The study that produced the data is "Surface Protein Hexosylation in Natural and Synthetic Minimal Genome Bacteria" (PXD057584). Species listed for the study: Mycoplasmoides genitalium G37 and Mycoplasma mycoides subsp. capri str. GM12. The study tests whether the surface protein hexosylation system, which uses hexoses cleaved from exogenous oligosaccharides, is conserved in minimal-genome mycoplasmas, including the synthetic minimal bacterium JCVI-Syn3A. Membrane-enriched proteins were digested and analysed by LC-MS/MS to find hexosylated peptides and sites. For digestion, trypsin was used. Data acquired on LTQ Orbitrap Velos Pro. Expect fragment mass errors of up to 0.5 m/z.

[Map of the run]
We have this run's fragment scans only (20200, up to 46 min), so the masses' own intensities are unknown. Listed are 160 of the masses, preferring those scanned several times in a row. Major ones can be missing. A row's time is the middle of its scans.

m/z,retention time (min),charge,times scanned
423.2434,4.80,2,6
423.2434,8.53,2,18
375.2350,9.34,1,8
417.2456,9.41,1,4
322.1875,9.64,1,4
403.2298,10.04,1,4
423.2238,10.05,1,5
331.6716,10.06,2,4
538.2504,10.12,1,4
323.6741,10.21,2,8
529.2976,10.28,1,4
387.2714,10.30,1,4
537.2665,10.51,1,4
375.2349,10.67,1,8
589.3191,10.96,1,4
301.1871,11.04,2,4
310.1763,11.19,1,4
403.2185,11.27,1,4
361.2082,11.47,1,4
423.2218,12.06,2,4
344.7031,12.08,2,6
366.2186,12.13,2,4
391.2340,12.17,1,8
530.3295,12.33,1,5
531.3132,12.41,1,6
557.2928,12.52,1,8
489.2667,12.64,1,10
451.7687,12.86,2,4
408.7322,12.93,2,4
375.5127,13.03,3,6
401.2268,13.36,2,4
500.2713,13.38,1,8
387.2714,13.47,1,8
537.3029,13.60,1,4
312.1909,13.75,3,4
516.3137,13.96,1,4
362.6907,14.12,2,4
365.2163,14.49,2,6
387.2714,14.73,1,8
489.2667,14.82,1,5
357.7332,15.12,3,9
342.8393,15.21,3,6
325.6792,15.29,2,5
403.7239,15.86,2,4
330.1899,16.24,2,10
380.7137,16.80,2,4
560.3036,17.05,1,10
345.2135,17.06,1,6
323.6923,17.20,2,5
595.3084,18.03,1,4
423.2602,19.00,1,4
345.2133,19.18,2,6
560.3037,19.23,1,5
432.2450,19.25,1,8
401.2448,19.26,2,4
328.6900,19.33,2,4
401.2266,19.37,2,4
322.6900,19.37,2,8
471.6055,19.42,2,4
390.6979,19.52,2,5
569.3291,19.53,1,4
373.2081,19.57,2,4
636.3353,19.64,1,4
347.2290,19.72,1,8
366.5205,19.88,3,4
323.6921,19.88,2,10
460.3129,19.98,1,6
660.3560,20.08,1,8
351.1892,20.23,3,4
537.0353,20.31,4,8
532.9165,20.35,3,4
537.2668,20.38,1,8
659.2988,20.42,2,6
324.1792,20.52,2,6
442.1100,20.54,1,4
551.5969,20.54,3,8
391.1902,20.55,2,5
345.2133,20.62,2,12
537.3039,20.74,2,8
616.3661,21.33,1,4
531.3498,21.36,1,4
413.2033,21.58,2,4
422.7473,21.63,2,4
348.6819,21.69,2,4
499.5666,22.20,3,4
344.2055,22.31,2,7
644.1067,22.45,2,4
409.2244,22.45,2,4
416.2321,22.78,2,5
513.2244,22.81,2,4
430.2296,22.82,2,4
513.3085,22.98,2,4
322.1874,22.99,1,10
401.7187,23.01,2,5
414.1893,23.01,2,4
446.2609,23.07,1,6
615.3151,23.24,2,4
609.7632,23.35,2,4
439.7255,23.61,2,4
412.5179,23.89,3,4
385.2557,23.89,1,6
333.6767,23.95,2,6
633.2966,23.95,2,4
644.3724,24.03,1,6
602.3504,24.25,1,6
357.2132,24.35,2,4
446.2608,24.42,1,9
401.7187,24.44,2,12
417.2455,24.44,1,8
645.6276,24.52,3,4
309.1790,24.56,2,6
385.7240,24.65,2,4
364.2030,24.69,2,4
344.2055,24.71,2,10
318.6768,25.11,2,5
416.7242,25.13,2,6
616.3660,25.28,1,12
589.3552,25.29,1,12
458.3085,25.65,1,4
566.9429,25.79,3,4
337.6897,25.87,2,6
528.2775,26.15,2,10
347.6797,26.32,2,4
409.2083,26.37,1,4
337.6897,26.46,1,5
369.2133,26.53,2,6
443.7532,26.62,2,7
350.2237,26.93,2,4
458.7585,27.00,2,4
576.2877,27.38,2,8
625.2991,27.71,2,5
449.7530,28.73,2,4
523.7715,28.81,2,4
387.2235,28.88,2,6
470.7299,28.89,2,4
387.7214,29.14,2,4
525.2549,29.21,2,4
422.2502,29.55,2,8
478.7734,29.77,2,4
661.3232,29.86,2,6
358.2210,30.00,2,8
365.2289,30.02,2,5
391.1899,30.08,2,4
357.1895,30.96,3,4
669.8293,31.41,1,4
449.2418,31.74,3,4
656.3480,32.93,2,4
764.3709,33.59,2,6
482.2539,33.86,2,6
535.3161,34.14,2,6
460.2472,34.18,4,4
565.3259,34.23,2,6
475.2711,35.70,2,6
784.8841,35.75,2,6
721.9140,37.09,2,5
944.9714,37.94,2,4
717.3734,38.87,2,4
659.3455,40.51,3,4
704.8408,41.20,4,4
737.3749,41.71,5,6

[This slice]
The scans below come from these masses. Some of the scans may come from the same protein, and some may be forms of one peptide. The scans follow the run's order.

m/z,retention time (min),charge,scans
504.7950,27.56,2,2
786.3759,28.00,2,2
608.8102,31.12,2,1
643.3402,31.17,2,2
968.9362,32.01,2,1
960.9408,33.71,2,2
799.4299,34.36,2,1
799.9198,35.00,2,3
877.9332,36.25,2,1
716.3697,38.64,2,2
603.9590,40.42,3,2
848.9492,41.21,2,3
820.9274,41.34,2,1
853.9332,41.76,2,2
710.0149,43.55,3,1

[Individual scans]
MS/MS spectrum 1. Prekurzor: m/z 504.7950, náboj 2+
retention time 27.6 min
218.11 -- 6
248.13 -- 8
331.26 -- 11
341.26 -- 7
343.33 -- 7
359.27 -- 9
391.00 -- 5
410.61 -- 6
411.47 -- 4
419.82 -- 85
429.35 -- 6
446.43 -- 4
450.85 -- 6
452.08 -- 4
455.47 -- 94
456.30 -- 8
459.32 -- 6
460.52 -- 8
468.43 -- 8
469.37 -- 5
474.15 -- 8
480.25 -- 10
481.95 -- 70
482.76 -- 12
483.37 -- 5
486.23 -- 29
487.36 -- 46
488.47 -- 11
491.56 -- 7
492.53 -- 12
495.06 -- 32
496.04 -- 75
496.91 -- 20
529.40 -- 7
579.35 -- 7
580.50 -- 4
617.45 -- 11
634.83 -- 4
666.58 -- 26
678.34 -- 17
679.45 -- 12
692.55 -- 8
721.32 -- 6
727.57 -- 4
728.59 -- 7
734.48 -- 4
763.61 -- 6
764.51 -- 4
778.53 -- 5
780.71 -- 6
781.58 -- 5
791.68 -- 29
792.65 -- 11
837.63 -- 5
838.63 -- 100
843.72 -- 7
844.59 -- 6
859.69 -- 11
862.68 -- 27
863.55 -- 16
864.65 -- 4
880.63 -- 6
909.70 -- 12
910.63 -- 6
Candidates, best first: {"VAGDHVVLAK": "high, 99%"}
Source protein: DNA-binding protein HU (TS59_0996, A0AAE2EIL6, Mycoplasma mycoides)
Fragment assignments:
mz,ion
331.26,y3
343.33,b4
419.82,y8++
455.47,y9++
480.25,b5
496.04,precursor-H2O++
529.40,y5
579.35,b6
666.58,y6
678.34,b7
791.68,b8
792.65,b8 M+1
838.63,y8
862.68,b9
863.55,b9 M+1
909.70,y9
910.63,y9 M+1

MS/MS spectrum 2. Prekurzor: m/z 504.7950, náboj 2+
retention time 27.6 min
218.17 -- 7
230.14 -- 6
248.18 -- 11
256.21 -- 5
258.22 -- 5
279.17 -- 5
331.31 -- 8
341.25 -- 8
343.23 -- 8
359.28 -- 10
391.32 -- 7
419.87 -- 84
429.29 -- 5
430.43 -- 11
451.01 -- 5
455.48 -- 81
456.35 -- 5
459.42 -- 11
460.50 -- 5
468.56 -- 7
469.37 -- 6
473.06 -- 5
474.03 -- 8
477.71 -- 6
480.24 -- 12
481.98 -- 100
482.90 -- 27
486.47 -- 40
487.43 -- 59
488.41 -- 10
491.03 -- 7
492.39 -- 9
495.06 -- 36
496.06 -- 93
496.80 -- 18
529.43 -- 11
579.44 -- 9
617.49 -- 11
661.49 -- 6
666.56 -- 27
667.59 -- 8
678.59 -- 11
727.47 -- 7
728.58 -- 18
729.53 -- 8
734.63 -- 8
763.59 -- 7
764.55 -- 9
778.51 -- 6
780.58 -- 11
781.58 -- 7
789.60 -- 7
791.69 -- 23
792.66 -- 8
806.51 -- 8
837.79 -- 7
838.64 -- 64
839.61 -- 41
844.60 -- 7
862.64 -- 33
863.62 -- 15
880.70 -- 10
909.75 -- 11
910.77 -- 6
Same precursor as scan 1 and at about the same time. The peaks in common include that scan's b9, y3, y5, y6, y8, y8++, y9 and y9++.
Candidates, best first: {"VAGDHVVLAK": "high, 99%"}
Source protein: DNA-binding protein HU (TS59_0996, A0AAE2EIL6, Mycoplasma mycoides)
Fragment assignments:
mz,ion
218.17,y2
331.31,y3
343.23,b4
419.87,y8++
430.43,y4
455.48,y9++
480.24,b5
496.06,precursor-H2O++
529.43,y5
579.44,b6
666.56,y6
667.59,y6 M+1
678.59,b7
764.55,y7-NH3
791.69,b8
792.66,b8 M+1
838.64,y8
839.61,y8 M+1
844.60,b9-H2O
862.64,b9
863.62,b9 M+1
909.75,y9
910.77,y9 M+1

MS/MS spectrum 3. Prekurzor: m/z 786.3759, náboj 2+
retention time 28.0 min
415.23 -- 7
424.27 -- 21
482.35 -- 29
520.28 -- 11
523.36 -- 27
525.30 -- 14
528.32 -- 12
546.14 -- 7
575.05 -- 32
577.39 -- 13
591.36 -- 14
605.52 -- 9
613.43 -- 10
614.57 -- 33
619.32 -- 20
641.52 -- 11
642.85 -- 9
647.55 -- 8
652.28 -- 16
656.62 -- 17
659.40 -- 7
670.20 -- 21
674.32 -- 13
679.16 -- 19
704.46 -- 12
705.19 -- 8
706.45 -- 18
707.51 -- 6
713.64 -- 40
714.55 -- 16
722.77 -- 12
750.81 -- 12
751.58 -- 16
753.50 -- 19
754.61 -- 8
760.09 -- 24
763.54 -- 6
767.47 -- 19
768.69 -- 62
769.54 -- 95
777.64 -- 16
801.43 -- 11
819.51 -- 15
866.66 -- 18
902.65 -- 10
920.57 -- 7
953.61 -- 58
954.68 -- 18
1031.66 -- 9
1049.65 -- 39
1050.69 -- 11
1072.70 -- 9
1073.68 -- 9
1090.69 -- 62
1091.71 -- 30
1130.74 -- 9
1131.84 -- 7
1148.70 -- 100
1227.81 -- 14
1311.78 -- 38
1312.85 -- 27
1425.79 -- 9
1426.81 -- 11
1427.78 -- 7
Candidates, best first: {"SQEHHSLTEVYNK": "high, 99%"}
Source protein: ribose-phosphate diphosphokinase (prs, A0AAE2EI75, Mycoplasma mycoides)
Fragment assignments:
mz,ion
424.27,y3
482.35,b4
523.36,y4
546.14,y9++
575.05,b10++
591.36,a5
614.57,y10++
619.32,b5
647.55,b11-H2O++
656.62,b11++
679.16,y11++
706.45,b6
707.51,b6 M+1
713.64,b12++
753.50,y6
754.61,y6 M+1
777.64,precursor-H2O++
801.43,b7-H2O
819.51,b7
866.66,y7
920.57,b8
953.61,y8
954.68,y8 M+1
1031.66,b9-H2O
1049.65,b9
1050.69,b9 M+1
1072.70,y9-H2O
1073.68,y9-NH3
1090.69,y9
1091.71,y9 M+1
1130.74,b10-H2O
1131.84,b10-H2O M+1
1148.70,b10
1227.81,y10
1311.78,b11
1312.85,b11 M+1
1425.79,b12

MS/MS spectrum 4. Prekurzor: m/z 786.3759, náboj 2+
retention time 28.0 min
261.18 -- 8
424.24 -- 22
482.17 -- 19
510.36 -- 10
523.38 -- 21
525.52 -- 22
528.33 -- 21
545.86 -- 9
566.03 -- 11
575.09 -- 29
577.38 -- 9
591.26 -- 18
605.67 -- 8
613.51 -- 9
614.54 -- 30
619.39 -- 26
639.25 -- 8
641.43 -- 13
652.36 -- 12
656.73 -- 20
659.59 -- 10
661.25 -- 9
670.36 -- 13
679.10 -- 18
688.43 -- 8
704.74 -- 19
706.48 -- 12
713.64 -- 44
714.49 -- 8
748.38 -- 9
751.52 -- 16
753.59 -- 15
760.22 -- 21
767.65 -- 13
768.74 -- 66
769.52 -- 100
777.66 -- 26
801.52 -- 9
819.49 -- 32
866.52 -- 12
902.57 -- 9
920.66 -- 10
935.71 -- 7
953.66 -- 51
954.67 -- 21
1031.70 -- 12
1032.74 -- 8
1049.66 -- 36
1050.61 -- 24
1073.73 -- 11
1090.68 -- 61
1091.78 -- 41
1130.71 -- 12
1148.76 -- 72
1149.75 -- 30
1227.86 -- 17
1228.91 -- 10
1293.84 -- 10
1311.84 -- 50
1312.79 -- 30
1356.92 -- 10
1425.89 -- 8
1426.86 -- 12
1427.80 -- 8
Same precursor as scan 3 and at about the same time. The peaks in common include scan 3's y6, y7, y8, y9, y9++, y10, y10++ and y11++.
Candidates, best first: {"SQEHHSLTEVYNK": "high, 99%"}
Source protein: ribose-phosphate diphosphokinase (prs, A0AAE2EI75, Mycoplasma mycoides)
Fragment assignments:
mz,ion
261.18,y2
424.24,y3
482.17,b4
523.38,y4
525.52,b9++
545.86,y9++
575.09,b10++
591.26,a5
605.67,y10-H2O++
614.54,y10++
619.39,b5
652.36,y5
679.10,y11++
688.43,b6-H2O
706.48,b6
713.64,b12++
753.59,y6
777.66,precursor-H2O++
801.52,b7-H2O
819.49,b7
866.52,y7
902.57,b8-H2O
920.66,b8
935.71,y8-H2O
953.66,y8
954.67,y8 M+1
1031.70,b9-H2O
1032.74,b9-H2O M+1
1049.66,b9
1050.61,b9 M+1
1073.73,y9-NH3
1090.68,y9
1091.78,y9 M+1
1130.71,b10-H2O
1148.76,b10
1149.75,b10 M+1
1227.86,y10
1228.91,y10 M+1
1293.84,b11-H2O
1311.84,b11
1312.79,b11 M+1
1356.92,y11
1425.89,b12

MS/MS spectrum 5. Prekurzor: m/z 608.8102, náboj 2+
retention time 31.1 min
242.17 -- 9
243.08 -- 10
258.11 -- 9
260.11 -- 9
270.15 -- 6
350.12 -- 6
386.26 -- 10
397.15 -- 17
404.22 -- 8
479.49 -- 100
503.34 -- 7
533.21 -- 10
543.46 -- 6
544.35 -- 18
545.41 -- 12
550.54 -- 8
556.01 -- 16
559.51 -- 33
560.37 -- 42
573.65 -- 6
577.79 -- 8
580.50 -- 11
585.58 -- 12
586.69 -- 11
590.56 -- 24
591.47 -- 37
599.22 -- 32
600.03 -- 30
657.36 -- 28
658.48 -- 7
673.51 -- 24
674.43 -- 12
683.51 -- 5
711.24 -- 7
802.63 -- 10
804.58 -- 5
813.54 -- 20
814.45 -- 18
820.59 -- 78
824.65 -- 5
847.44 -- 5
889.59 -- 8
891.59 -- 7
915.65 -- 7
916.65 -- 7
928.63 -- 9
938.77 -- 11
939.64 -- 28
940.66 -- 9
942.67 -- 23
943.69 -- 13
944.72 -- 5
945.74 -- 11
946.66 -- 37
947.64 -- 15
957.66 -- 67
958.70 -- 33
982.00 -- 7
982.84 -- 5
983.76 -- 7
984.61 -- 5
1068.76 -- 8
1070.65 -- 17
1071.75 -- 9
Candidates, best first: {"VC(+57.02)HFLGVEQK": "high, 99%"}
Source protein: ribose-phosphate diphosphokinase (prs, A0AAE2EI75, Mycoplasma mycoides)
Fragment assignments:
mz,ion
242.17,b2-H2O
260.11,b2
386.26,y3-H2O
397.15,b3
404.22,y3
479.49,y8++
503.34,y4
543.46,y5-NH3
544.35,b4
559.51,y9++
560.37,y5
657.36,b5
658.48,b5 M+1
673.51,y6
674.43,y6 M+1
813.54,b7
820.59,y7
939.64,y8-H2O
942.67,b8
943.69,b8 M+1
957.66,y8
958.70,y8 M+1
1070.65,b9
1071.75,b9 M+1

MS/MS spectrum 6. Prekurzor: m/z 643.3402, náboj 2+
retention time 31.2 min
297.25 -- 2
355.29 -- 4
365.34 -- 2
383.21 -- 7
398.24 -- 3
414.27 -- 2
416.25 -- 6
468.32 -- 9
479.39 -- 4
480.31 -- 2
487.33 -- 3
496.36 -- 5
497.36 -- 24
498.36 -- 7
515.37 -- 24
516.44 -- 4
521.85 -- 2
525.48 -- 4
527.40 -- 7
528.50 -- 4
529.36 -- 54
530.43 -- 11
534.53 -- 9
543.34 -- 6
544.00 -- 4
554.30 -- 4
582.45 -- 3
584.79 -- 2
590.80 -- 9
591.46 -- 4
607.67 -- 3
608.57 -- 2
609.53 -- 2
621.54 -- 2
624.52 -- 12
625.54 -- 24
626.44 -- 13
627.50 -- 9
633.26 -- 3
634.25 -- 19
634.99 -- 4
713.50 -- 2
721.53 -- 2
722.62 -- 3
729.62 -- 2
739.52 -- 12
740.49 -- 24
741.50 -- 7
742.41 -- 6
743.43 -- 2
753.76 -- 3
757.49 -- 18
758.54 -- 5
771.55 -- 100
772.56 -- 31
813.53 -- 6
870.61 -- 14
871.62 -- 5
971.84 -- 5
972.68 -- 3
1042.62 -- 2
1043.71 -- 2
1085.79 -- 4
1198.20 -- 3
Candidates, best first: {"VTNTVEIPQER": "high, 99%"}
Source protein: ribose-phosphate diphosphokinase (prs, A0AAE2EI75, Mycoplasma mycoides)
Fragment assignments:
mz,ion
297.25,b3-H2O
398.24,b4-H2O
414.27,y3-H2O
416.25,b4
487.33,a5
497.36,b5-H2O
515.37,b5
516.44,b5 M+1
529.36,y4
530.43,y4 M+1
534.53,y9-H2O++
543.34,y9++
624.52,y5-H2O
634.25,precursor-H2O++
739.52,b7-H2O
740.49,b7-NH3
741.50,b7-NH3 M+1
757.49,b7
758.54,b7 M+1
771.55,y6
772.56,y6 M+1
870.61,y7
871.62,y7 M+1

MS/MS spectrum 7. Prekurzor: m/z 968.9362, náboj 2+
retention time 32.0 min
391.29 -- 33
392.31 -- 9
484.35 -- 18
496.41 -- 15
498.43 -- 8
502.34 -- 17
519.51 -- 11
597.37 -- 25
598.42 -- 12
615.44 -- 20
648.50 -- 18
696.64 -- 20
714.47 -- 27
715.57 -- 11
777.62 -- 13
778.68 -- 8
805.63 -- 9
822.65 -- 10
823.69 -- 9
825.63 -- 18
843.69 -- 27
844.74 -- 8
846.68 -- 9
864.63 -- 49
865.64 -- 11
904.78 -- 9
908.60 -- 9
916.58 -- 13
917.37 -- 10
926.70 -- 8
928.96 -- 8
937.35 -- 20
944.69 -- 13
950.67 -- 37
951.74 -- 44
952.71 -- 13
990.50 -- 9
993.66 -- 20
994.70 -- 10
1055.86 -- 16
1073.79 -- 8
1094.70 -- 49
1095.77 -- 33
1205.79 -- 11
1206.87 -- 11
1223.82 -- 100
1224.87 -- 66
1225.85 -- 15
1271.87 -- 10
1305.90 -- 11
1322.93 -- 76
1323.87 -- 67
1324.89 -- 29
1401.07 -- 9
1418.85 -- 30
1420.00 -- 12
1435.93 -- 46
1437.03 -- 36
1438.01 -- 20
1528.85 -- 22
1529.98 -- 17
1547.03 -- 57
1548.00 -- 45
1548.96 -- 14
Candidates, best first: {"TEGDVIVESETEEQPM(+15.99)K": "high, 98%"}
Source protein: DNA-binding protein HU (TS59_0996, A0AAE2EIL6, Mycoplasma mycoides)
Fragment assignments:
mz,ion
391.29,y3
392.31,y3 M+1
484.35,b5-H2O
502.34,b5
519.51,y4
597.37,b6-H2O
598.42,b6-H2O M+1
615.44,b6
648.50,y5
696.64,b7-H2O
714.47,b7
715.57,b7 M+1
777.62,y6
778.68,y6 M+1
825.63,b8-H2O or y14++
843.69,b8
844.74,b8 M+1
1094.70,y9
1095.77,y9 M+1
1205.79,y10-H2O
1223.82,y10
1224.87,y10 M+1
1271.87,b12-H2O
1322.93,y11
1323.87,y11 M+1
1418.85,b13
1420.00,b13 M+1
1435.93,y12
1437.03,y12 M+1
1528.85,b14-H2O
1529.98,b14-H2O M+1
1547.03,b14
1548.00,b14 M+1

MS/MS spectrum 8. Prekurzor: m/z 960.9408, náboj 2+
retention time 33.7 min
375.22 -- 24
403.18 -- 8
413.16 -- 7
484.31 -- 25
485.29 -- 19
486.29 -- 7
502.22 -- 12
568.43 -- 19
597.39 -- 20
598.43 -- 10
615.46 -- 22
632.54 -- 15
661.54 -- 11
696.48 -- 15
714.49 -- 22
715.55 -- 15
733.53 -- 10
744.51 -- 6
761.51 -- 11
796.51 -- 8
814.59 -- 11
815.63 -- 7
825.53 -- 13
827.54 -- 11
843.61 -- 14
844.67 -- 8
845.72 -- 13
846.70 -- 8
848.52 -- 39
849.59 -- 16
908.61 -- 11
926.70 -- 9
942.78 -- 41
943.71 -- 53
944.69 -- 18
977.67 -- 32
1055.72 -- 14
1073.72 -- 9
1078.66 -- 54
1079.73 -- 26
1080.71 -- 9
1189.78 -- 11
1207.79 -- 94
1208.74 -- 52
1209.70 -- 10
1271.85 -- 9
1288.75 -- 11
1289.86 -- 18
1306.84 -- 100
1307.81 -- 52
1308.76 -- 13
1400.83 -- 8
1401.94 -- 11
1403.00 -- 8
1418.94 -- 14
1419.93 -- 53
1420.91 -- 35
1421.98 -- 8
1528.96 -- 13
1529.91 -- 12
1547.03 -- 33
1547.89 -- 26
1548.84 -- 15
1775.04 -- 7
Relative to scan 7, the neutral mass is about 15.99 Da lighter. Shared peaks include that scan's b5, b6, b7, b8, b13 and b14. Moved by the same mass: scan 7's y5 to 632.54, y6 to 761.51, y9 to 1078.66, y10 to 1207.79, y11 to 1306.84.
Candidates, best first: {"TEGDVIVESETEEQPMK": "high, 99%"}
Source protein: DNA-binding protein HU (TS59_0996, A0AAE2EIL6, Mycoplasma mycoides)
Fragment assignments:
mz,ion
375.22,y3 or a4
403.18,b4
484.31,b5-H2O
502.22,b5
597.39,b6-H2O
598.43,b6-H2O M+1
615.46,b6
632.54,y5
696.48,b7-H2O
714.49,b7
744.51,y6-NH3
761.51,y6
825.53,b8-H2O
843.61,b8
1078.66,y9
1079.73,y9 M+1
1189.78,y10-H2O
1207.79,y10
1208.74,y10 M+1
1271.85,b12-H2O
1288.75,y11-H2O
1289.86,b12
1306.84,y11
1307.81,y11 M+1
1400.83,b13-H2O
1401.94,y12-H2O
1403.00,y12-H2O M+1
1418.94,b13
1419.93,y12
1420.91,y12 M+1
1528.96,b14-H2O
1547.03,b14
1547.89,b14 M+1
1775.04,b16

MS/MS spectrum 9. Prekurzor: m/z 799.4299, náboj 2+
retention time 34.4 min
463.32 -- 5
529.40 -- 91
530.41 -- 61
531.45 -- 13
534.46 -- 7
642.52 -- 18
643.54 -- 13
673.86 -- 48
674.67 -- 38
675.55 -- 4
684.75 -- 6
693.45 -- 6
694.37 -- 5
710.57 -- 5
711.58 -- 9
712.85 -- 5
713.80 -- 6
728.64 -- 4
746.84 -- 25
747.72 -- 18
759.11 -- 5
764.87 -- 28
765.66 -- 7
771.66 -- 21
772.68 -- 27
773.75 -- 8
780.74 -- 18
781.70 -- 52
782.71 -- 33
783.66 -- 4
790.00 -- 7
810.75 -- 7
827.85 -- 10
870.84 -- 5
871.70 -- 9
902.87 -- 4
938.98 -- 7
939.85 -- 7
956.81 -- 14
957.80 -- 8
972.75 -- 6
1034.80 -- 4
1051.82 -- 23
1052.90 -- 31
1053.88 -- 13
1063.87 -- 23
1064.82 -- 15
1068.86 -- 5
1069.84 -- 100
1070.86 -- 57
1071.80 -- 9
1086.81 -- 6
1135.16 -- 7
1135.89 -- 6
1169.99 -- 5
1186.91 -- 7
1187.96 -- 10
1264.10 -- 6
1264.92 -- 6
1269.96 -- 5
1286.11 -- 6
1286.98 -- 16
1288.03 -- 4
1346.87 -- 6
Compared with scan 6, this peptide measures about 312.18 Da heavier. Shared peaks include scan 6's y4, y6 and y7. Shifted by that mass: that scan's b4 to 728.64 (b7 here), b5 to 827.85 (b8 here), b7 to 1069.84 (b10 here).
Candidates, best first: {"NVVVTNTVEIPQER": "fairly high, 90%"}
Source protein: ribose-phosphate diphosphokinase (prs, A0AAE2EI75, Mycoplasma mycoides)
Fragment assignments:
mz,ion
529.40,y4
642.52,y5
710.57,b7-H2O
711.58,b7-NH3
728.64,b7
771.66,y6
810.75,b8-NH3
827.85,b8
870.84,y7
956.81,b9
957.80,b9 M+1
1051.82,b10-H2O
1068.86,y9-NH3
1069.84,b10
1070.86,b10 M+1
1186.91,y10

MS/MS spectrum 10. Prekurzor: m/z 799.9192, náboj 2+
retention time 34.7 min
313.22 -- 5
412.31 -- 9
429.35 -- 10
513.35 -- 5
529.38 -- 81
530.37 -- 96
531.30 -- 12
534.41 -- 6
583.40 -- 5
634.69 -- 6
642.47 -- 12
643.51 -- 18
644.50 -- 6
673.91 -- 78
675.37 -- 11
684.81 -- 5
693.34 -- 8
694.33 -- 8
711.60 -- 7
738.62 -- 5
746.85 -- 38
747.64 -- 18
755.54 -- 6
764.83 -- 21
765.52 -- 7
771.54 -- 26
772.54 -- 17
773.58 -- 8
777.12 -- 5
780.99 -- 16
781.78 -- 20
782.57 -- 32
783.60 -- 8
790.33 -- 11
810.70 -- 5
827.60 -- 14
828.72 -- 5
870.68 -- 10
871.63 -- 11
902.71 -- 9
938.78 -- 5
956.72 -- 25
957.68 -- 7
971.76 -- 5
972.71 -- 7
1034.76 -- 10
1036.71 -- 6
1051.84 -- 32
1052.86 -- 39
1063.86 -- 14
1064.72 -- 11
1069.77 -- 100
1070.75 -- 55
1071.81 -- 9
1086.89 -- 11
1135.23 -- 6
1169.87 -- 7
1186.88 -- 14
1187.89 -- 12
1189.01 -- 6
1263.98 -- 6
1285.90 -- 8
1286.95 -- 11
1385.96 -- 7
Against scan 9, this peptide measures about 0.98 Da heavier. Recurring here: that scan's b8, b9 and b10.
Candidates, best first: {"NVVVTNTVEIPQ(+0.98)ER": "fairly high, 90%"}
Source protein: ribose-phosphate diphosphokinase (prs, A0AAE2EI75, Mycoplasma mycoides)
Fragment assignments:
mz,ion
313.22,b3
412.31,b4
530.37,y4
531.30,y4 M+1
643.51,y5
644.50,y5 M+1
711.60,b7-NH3
755.54,y6-NH3
772.54,y6
773.58,y6 M+1
810.70,b8-NH3
827.60,b8
828.72,b8 M+1
871.63,y7
938.78,b9-H2O
956.72,b9
957.68,b9 M+1
972.71,y8
1069.77,b10
1070.75,b10 M+1
1086.89,y9
1169.87,y10-H2O
1286.95,y11
1385.96,y12

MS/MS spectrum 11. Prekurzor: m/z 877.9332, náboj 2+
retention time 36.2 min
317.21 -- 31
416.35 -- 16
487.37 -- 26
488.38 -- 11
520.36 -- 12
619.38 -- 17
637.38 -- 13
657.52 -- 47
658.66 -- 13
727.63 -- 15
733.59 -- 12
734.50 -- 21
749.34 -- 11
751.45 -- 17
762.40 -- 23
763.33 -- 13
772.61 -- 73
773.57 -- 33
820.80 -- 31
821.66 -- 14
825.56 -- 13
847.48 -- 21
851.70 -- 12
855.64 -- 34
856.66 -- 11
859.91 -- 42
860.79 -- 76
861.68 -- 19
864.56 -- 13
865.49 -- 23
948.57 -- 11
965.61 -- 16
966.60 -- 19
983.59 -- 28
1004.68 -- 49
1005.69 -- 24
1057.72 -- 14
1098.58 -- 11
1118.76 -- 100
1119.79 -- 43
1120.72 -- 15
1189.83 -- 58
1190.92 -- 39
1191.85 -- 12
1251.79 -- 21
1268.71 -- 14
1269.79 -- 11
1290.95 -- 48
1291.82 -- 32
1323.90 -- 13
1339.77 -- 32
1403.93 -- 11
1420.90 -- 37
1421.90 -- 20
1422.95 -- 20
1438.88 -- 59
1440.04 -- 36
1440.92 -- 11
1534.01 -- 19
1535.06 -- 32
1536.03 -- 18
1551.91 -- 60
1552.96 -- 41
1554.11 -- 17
Candidates, best first: {"VDSYTANMTN(+0.98)GIAVIGK": "high, 99%"}
Source protein: ribose-phosphate diphosphokinase (prs, A0AAE2EI75, Mycoplasma mycoides)
Fragment assignments:
mz,ion
317.21,y3
416.35,y4
487.37,y5
488.38,y5 M+1
619.38,b6-H2O
637.38,b6
657.52,y7
658.66,y7 M+1
727.63,y14++
733.59,b7-H2O
734.50,b7-NH3
751.45,b7
772.61,y8
773.57,y8 M+1
864.56,b8-H2O
865.49,b8-NH3
965.61,b9-H2O
966.60,b9-NH3
983.59,b9
1004.68,y10
1005.69,y10 M+1
1098.58,b10
1118.76,y11
1119.79,y11 M+1
1189.83,y12
1190.92,y12 M+1
1268.71,b12
1269.79,b12 M+1
1290.95,y13
1291.82,y13 M+1
1339.77,b13
1438.88,b14
1440.04,b14 M+1
1551.91,b15
1552.96,b15 M+1

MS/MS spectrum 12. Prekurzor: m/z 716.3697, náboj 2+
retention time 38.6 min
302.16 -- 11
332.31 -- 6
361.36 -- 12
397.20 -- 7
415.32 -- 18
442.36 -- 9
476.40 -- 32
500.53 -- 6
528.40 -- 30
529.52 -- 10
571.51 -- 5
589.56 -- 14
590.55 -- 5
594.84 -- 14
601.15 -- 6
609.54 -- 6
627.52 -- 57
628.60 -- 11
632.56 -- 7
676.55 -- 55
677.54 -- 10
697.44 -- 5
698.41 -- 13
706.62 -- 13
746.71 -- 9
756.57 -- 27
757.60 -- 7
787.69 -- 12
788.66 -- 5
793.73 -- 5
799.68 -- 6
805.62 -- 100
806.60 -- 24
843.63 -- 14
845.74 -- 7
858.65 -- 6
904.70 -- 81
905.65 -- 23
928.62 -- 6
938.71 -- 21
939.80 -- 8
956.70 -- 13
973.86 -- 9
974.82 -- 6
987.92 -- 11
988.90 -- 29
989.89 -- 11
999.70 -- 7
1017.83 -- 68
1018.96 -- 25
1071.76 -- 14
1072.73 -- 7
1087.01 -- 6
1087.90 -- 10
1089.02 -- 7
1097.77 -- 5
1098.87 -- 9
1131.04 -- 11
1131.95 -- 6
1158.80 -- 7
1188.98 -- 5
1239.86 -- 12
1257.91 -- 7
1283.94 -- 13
Candidates, best first: {"DGEILVESIDSVR": "high, 99%"}
Source protein: ribose-phosphate diphosphokinase (prs, A0AAE2EI75, Mycoplasma mycoides)
Fragment assignments:
mz,ion
302.16,b3
361.36,y3
415.32,b4
476.40,y4
528.40,b5
529.52,b5 M+1
571.51,y5-H2O
589.56,y5
590.55,y5 M+1
609.54,b6-H2O
627.52,b6
628.60,b6 M+1
676.55,y6
677.54,y6 M+1
756.57,b7
757.60,b7 M+1
805.62,y7
806.60,y7 M+1
843.63,b8
904.70,y8
905.65,y8 M+1
928.62,a9
938.71,b9-H2O
939.80,b9-H2O M+1
956.70,b9
999.70,y9-H2O
1017.83,y9
1018.96,y9 M+1
1071.76,b10
1072.73,b10 M+1
1158.80,b11
1239.86,b12-H2O
1257.91,b12

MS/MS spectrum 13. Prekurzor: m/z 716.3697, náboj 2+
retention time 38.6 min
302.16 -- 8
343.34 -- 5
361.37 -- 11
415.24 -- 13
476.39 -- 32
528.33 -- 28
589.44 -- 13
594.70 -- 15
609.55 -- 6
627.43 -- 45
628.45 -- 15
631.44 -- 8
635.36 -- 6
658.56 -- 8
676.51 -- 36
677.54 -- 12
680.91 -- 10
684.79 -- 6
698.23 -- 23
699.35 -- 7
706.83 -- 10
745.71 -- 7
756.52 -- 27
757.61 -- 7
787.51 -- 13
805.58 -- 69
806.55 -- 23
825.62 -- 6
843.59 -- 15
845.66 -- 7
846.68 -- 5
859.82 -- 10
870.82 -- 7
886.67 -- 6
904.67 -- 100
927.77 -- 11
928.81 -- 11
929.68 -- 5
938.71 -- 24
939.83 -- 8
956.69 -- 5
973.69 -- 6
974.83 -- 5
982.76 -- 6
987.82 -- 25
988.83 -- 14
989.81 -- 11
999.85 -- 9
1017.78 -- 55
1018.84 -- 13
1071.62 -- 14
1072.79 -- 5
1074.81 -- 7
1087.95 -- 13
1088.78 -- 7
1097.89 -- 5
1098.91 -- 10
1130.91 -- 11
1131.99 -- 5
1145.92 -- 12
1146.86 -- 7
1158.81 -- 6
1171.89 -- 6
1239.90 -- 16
Same precursor as scan 12 and at about the same time. Shared peaks include scan 12's b11, y3, y4, y5, y6, y7, y8 and y9.
Candidates, best first: {"DGEILVESIDSVR": "high, 99%"}
Source protein: ribose-phosphate diphosphokinase (prs, A0AAE2EI75, Mycoplasma mycoides)
Fragment assignments:
mz,ion
302.16,b3
343.34,y3-H2O
361.37,y3
415.24,b4
476.39,y4
528.33,b5
589.44,y5
609.55,b6-H2O
627.43,b6
628.45,b6 M+1
676.51,y6
677.54,y6 M+1
756.52,b7
757.61,b7 M+1
787.51,y7-H2O
805.58,y7
806.55,y7 M+1
825.62,b8-H2O
843.59,b8
886.67,y8-H2O
904.67,y8
938.71,b9-H2O
939.83,b9-H2O M+1
956.69,b9
1017.78,y9
1018.84,y9 M+1
1071.62,b10
1072.79,b10 M+1
1130.91,y10
1131.99,y10 M+1
1158.81,b11

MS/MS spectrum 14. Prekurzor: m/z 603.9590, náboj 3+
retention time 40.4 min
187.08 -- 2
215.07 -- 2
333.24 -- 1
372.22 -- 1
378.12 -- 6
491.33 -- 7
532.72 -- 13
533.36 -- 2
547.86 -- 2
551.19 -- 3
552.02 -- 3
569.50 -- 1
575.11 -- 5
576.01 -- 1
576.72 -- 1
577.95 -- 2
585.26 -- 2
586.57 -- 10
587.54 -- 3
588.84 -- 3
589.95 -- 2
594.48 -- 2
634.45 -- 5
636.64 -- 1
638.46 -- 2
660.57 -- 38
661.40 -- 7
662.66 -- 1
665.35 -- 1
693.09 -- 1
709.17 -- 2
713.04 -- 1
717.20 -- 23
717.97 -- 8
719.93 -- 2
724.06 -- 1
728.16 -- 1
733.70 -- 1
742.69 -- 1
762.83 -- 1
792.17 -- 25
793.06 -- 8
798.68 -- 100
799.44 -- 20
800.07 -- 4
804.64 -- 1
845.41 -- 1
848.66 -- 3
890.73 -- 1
Candidates, best first: {"DVYIFAC(+57.02)HGLFN(+0.98)GPAK": "fairly high, 95%"}
Source protein: ribose-phosphate diphosphokinase (prs, A0AAE2EI75, Mycoplasma mycoides)
Fragment assignments:
mz,ion
187.08,a2
215.07,b2
378.12,b3
491.33,b4
532.72,b9++ or y14+++
551.19,y10++
586.57,y11++
588.84,b10++
634.45,y6
660.57,y12++
709.17,b6
717.20,y13++
798.68,y14++

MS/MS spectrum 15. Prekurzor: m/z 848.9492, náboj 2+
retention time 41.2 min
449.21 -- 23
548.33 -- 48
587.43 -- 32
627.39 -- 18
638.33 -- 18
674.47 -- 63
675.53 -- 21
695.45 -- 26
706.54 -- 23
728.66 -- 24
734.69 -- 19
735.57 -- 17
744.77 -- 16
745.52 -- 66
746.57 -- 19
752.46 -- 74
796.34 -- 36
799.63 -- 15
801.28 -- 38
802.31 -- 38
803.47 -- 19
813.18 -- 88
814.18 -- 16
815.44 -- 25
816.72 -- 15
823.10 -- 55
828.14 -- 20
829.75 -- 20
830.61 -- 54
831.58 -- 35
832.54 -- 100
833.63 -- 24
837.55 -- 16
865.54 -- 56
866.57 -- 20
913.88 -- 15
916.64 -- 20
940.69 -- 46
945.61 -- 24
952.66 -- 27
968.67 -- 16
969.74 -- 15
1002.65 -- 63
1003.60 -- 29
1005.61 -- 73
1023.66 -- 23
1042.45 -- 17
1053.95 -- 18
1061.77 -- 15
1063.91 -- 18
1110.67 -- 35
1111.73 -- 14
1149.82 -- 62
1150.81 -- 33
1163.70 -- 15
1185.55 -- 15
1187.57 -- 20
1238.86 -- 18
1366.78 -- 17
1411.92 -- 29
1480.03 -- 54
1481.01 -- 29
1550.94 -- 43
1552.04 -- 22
Candidates, best first: {"(+57.02)-DIYVFGLSASQQLAK": "medium, 75%"}
Source protein: ribose-phosphate diphosphokinase (prs, A0AAE2EI75, Mycoplasma mycoides), if the peptide is right
Fragment assignments:
mz,ion
449.21,b3
548.33,b4
587.43,y5
674.47,y6
675.53,y6 M+1
695.45,b5
706.54,y13++
745.52,y7
746.57,y7 M+1
752.46,b6
832.54,y8
833.63,y8 M+1
837.55,a7
865.54,b7
866.57,b7 M+1
945.61,y9
952.66,b8
1002.65,y10
1003.60,y10 M+1
1005.61,b9-H2O
1023.66,b9
1110.67,b10
1111.73,b10 M+1
1149.82,y11
1150.81,y11 M+1
1366.78,b12
1411.92,y13
1550.94,b14
1552.04,b14 M+1

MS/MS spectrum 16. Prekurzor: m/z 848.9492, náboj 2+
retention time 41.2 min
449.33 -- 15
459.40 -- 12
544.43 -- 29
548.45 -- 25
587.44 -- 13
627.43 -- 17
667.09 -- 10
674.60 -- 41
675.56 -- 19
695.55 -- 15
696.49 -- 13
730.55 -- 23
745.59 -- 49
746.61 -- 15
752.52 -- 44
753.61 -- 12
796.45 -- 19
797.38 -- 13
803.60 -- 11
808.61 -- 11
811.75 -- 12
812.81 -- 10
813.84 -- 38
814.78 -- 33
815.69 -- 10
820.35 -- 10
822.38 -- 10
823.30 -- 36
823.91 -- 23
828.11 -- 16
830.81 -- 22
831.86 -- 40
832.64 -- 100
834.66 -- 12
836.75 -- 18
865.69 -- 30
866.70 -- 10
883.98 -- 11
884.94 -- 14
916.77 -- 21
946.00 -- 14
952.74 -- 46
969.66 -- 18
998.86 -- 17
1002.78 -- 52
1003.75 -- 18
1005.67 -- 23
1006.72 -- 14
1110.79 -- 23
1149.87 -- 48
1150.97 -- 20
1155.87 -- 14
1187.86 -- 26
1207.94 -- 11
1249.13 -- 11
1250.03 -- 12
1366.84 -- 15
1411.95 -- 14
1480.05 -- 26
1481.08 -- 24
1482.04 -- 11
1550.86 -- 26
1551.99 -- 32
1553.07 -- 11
Candidates, best first: {"(+57.02)-DIYVFGLSASQQLAK": "medium, 75%"}
Source protein: ribose-phosphate diphosphokinase (prs, A0AAE2EI75, Mycoplasma mycoides), if the peptide is right
Fragment assignments:
mz,ion
449.33,b3
459.40,y4
548.45,b4
587.44,y5
674.60,y6
675.56,y6 M+1
695.55,b5
745.59,y7
746.61,y7 M+1
752.52,b6
753.61,b6 M+1
832.64,y8
865.69,b7
866.70,b7 M+1
952.74,b8
1002.78,y10
1003.75,y10 M+1
1005.67,b9-H2O
1006.72,b9-H2O M+1
1110.79,b10
1149.87,y11
1150.97,y11 M+1
1366.84,b12
1411.95,y13
1480.05,b13
1481.08,b13 M+1
1550.86,b14

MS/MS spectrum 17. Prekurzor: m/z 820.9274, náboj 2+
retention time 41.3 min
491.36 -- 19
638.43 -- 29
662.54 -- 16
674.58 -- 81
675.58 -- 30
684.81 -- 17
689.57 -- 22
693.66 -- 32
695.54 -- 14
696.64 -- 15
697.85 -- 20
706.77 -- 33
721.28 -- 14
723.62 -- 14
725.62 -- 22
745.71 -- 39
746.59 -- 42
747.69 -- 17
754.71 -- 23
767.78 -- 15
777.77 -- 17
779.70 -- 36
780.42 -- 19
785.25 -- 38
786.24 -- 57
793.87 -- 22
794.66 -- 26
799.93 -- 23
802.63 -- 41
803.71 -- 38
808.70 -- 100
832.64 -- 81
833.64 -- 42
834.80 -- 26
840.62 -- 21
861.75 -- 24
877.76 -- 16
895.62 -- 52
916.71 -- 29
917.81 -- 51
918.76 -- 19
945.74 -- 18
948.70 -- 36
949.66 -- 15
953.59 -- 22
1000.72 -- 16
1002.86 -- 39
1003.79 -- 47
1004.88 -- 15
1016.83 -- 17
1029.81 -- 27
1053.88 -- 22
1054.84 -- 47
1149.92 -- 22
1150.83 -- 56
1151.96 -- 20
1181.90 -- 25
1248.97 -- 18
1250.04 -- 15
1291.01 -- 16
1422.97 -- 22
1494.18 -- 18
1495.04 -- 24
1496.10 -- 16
Candidates, best first: {"DIYVFGLSASQQ(+0.98)LAK": "low, 60%", "DIYVFGLSASQ(+0.98)QLAK": "very low, 30%"}
The doubt is over which residue is modified.
Source protein: ribose-phosphate diphosphokinase (prs, A0AAE2EI75, Mycoplasma mycoides)
Fragment assignments (best match):
mz,ion
491.36,b4
638.43,b5
675.58,y6
695.54,b6
746.59,y7
747.69,y7 M+1
808.70,b7
833.64,y8
834.80,y8 M+1
895.62,b8
948.70,b9-H2O
949.66,b9-H2O M+1
1003.79,y10
1004.88,y10 M+1
1150.83,y11
1151.96,y11 M+1
1181.90,b11
1495.04,b14
1496.10,b14 M+1

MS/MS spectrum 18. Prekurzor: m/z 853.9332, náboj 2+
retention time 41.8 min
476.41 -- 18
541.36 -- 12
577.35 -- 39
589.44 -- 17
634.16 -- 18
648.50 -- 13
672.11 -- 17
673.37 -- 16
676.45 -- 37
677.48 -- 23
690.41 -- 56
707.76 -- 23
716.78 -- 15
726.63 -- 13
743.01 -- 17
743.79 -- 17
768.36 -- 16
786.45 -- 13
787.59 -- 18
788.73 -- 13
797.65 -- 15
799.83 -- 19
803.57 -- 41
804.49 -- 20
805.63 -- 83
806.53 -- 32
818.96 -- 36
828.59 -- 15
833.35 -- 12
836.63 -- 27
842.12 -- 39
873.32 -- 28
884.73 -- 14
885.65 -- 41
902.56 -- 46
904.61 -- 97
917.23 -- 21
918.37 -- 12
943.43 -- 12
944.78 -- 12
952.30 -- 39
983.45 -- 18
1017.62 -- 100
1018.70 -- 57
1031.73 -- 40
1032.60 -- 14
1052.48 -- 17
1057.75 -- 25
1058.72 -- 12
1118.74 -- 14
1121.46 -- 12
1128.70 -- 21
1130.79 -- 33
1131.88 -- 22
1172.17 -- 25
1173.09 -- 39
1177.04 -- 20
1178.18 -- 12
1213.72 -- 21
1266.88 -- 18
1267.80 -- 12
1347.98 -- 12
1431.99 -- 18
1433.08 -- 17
Compared with scan 12, the neutral mass is about 275.13 Da heavier. The peaks in common include that scan's y4, y5, y6, y7, y8 and y9. Shifted by that mass: scan 12's b3 to 577.35 (b5 here), b4 to 690.41 (b6 here), b5 to 803.57 (b7 here), b6 to 902.56 (b8 here), b7 to 1031.73 (b9 here).
Candidates, best first: {"(+57.02)-FADGEILVESIDSVR": "low, 50%", "FADGE(+57.02)ILVESIDSVR": "very low, 5%", "FAD(+57.02)GEILVESIDSVR": "very low, 5%"}
The doubt is over which residue is modified.
Source protein: ribose-phosphate diphosphokinase (prs, A0AAE2EI75, Mycoplasma mycoides), if the peptide is right
Fragment assignments (best match):
mz,ion
476.41,y4
577.35,b5
589.44,y5
676.45,y6
690.41,b6
716.78,y13++
803.57,b7
804.49,b7 M+1
805.63,y7
806.53,y7 M+1
902.56,b8
904.61,y8
1017.62,y9
1018.70,y9 M+1
1031.73,b9
1032.60,b9 M+1
1118.74,b10
1130.79,y10
1131.88,y10 M+1
1213.72,b11-H2O
1431.99,y13
1433.08,y13 M+1

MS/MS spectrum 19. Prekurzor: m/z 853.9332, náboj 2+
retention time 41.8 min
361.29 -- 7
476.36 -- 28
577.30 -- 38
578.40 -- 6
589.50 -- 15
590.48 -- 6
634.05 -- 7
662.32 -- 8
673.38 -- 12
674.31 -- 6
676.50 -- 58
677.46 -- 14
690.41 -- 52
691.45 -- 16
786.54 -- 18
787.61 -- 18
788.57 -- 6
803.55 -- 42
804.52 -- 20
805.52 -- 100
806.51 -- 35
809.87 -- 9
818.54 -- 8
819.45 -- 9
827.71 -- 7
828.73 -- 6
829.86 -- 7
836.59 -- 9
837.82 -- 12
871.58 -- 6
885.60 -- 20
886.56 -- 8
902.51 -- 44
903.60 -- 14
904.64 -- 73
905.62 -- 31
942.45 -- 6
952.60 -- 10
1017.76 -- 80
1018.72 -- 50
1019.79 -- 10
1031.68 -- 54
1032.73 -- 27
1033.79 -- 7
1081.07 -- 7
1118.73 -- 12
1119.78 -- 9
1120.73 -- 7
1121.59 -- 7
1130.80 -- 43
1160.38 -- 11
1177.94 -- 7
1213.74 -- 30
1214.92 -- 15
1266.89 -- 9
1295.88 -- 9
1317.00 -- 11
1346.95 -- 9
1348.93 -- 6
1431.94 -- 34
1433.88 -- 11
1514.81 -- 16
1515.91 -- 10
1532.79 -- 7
Against scan 12, this peptide measures about 275.13 Da heavier. The peaks in common include scan 12's y3, y4, y5, y6, y7, y8 and y9. Shifted by that mass: scan 12's b3 to 577.30 (b5 here), b4 to 690.41 (b6 here), b5 to 803.55 (b7 here), b6 to 902.51 (b8 here), b7 to 1031.68 (b9 here).
Candidates, best first: {"(+57.02)-FADGEILVESIDSVR": "medium, 70%"}
Source protein: ribose-phosphate diphosphokinase (prs, A0AAE2EI75, Mycoplasma mycoides), if the peptide is right
Fragment assignments:
mz,ion
361.29,y3
476.36,y4
577.30,b5
578.40,b5 M+1
589.50,y5
590.48,y5 M+1
673.38,b6-NH3
674.31,b6-NH3 M+1
676.50,y6
677.46,y6 M+1
690.41,b6
691.45,b6 M+1
787.61,y7-H2O
803.55,b7
804.52,b7 M+1
805.52,y7
806.51,y7 M+1
902.51,b8
903.60,b8 M+1
904.64,y8
905.62,y8 M+1
1017.76,y9
1018.72,y9 M+1
1031.68,b9
1032.73,b9 M+1
1118.73,b10
1119.78,b10 M+1
1130.80,y10
1213.74,b11-H2O
1214.92,b11-H2O M+1
1317.00,y12
1431.94,y13
1433.88,b13
1514.81,b14-H2O
1515.91,b14-H2O M+1
1532.79,b14

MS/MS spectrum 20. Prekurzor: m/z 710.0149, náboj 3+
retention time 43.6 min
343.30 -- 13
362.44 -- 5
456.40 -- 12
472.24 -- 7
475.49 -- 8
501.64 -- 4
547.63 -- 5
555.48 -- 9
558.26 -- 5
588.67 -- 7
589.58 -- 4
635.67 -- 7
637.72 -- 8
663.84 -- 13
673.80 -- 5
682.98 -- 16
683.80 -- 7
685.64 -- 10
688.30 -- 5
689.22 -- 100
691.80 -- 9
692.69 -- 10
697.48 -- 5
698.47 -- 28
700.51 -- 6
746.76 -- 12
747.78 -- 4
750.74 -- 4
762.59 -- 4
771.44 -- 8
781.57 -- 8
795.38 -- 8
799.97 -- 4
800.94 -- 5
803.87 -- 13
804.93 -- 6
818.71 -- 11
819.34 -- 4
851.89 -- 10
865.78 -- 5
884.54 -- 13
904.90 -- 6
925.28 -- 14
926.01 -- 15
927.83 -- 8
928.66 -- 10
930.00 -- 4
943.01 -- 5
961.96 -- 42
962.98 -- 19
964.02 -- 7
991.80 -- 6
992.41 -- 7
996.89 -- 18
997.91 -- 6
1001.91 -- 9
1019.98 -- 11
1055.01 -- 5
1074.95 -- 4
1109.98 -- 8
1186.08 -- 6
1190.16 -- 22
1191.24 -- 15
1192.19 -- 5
Candidates, best first: {"TC(+57.02)FIIDDMIDTGGTIISGAK": "high, 99%"}
Source protein: ribose-phosphate diphosphokinase (prs, A0AAE2EI75, Mycoplasma mycoides)
Fragment assignments:
mz,ion
362.44,y4
475.49,y5
588.67,y6
635.67,b5
746.76,y8
750.74,b6
795.38,y16-H2O++
803.87,y9
804.93,y9 M+1
818.71,b15-H2O++
851.89,y17-H2O++
865.78,b7
904.90,y10
925.28,y18-H2O++
927.83,b17++
991.80,b19++
996.89,b8
997.91,b8 M+1
1001.91,y11-H2O
1019.98,y11
1109.98,b9

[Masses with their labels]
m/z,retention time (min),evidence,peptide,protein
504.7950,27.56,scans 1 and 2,VAGDHVVLAK,DNA-binding protein HU (A0AAE2EIL6)
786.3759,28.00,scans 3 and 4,SQEHHSLTEVYNK,prs
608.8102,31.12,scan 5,VC(+57.02)HFLGVEQK,prs
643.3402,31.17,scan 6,VTNTVEIPQER,prs
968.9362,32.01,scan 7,TEGDVIVESETEEQPM(+15.99)K,DNA-binding protein HU (A0AAE2EIL6)
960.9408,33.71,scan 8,TEGDVIVESETEEQPMK,DNA-binding protein HU (A0AAE2EIL6)
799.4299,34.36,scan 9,NVVVTNTVEIPQER,prs
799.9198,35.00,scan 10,NVVVTNTVEIPQ(+0.98)ER,prs
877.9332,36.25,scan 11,VDSYTANMTN(+0.98)GIAVIGK,prs
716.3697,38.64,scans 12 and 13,DGEILVESIDSVR,prs
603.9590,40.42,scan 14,DVYIFAC(+57.02)HGLFN(+0.98)GPAK,prs
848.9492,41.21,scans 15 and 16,(+57.02)-DIYVFGLSASQQLAK (uncertain),"prs, if the peptide is right"
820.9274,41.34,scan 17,DIYVFGLSASQQ(+0.98)LAK (site uncertain),prs
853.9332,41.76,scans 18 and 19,(+57.02)-FADGEILVESIDSVR (uncertain),"prs, if the peptide is right"
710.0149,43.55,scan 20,TC(+57.02)FIIDDMIDTGGTIISGAK,prs

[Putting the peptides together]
- Scans 1, 2, 7 and 8: 2 peptides of DNA-binding protein HU (TS59_0996, A0AAE2EIL6, Mycoplasma mycoides). These scans cover residues 119-135 and 253-262 of its 337 residues.
- Scans 3, 4, 5, 6, 9, 10, 11, 12, 13, 14, 17 and 20: 9 peptides of ribose-phosphate diphosphokinase (prs, A0AAE2EI75, Mycoplasma mycoides). These scans cover residues 5-19, 21-30, 39-51, 187-203, 224-243, 252-267, 281-294 and 315-327 of its 344 residues. Scans 15, 16, 18 and 19 may belong here too.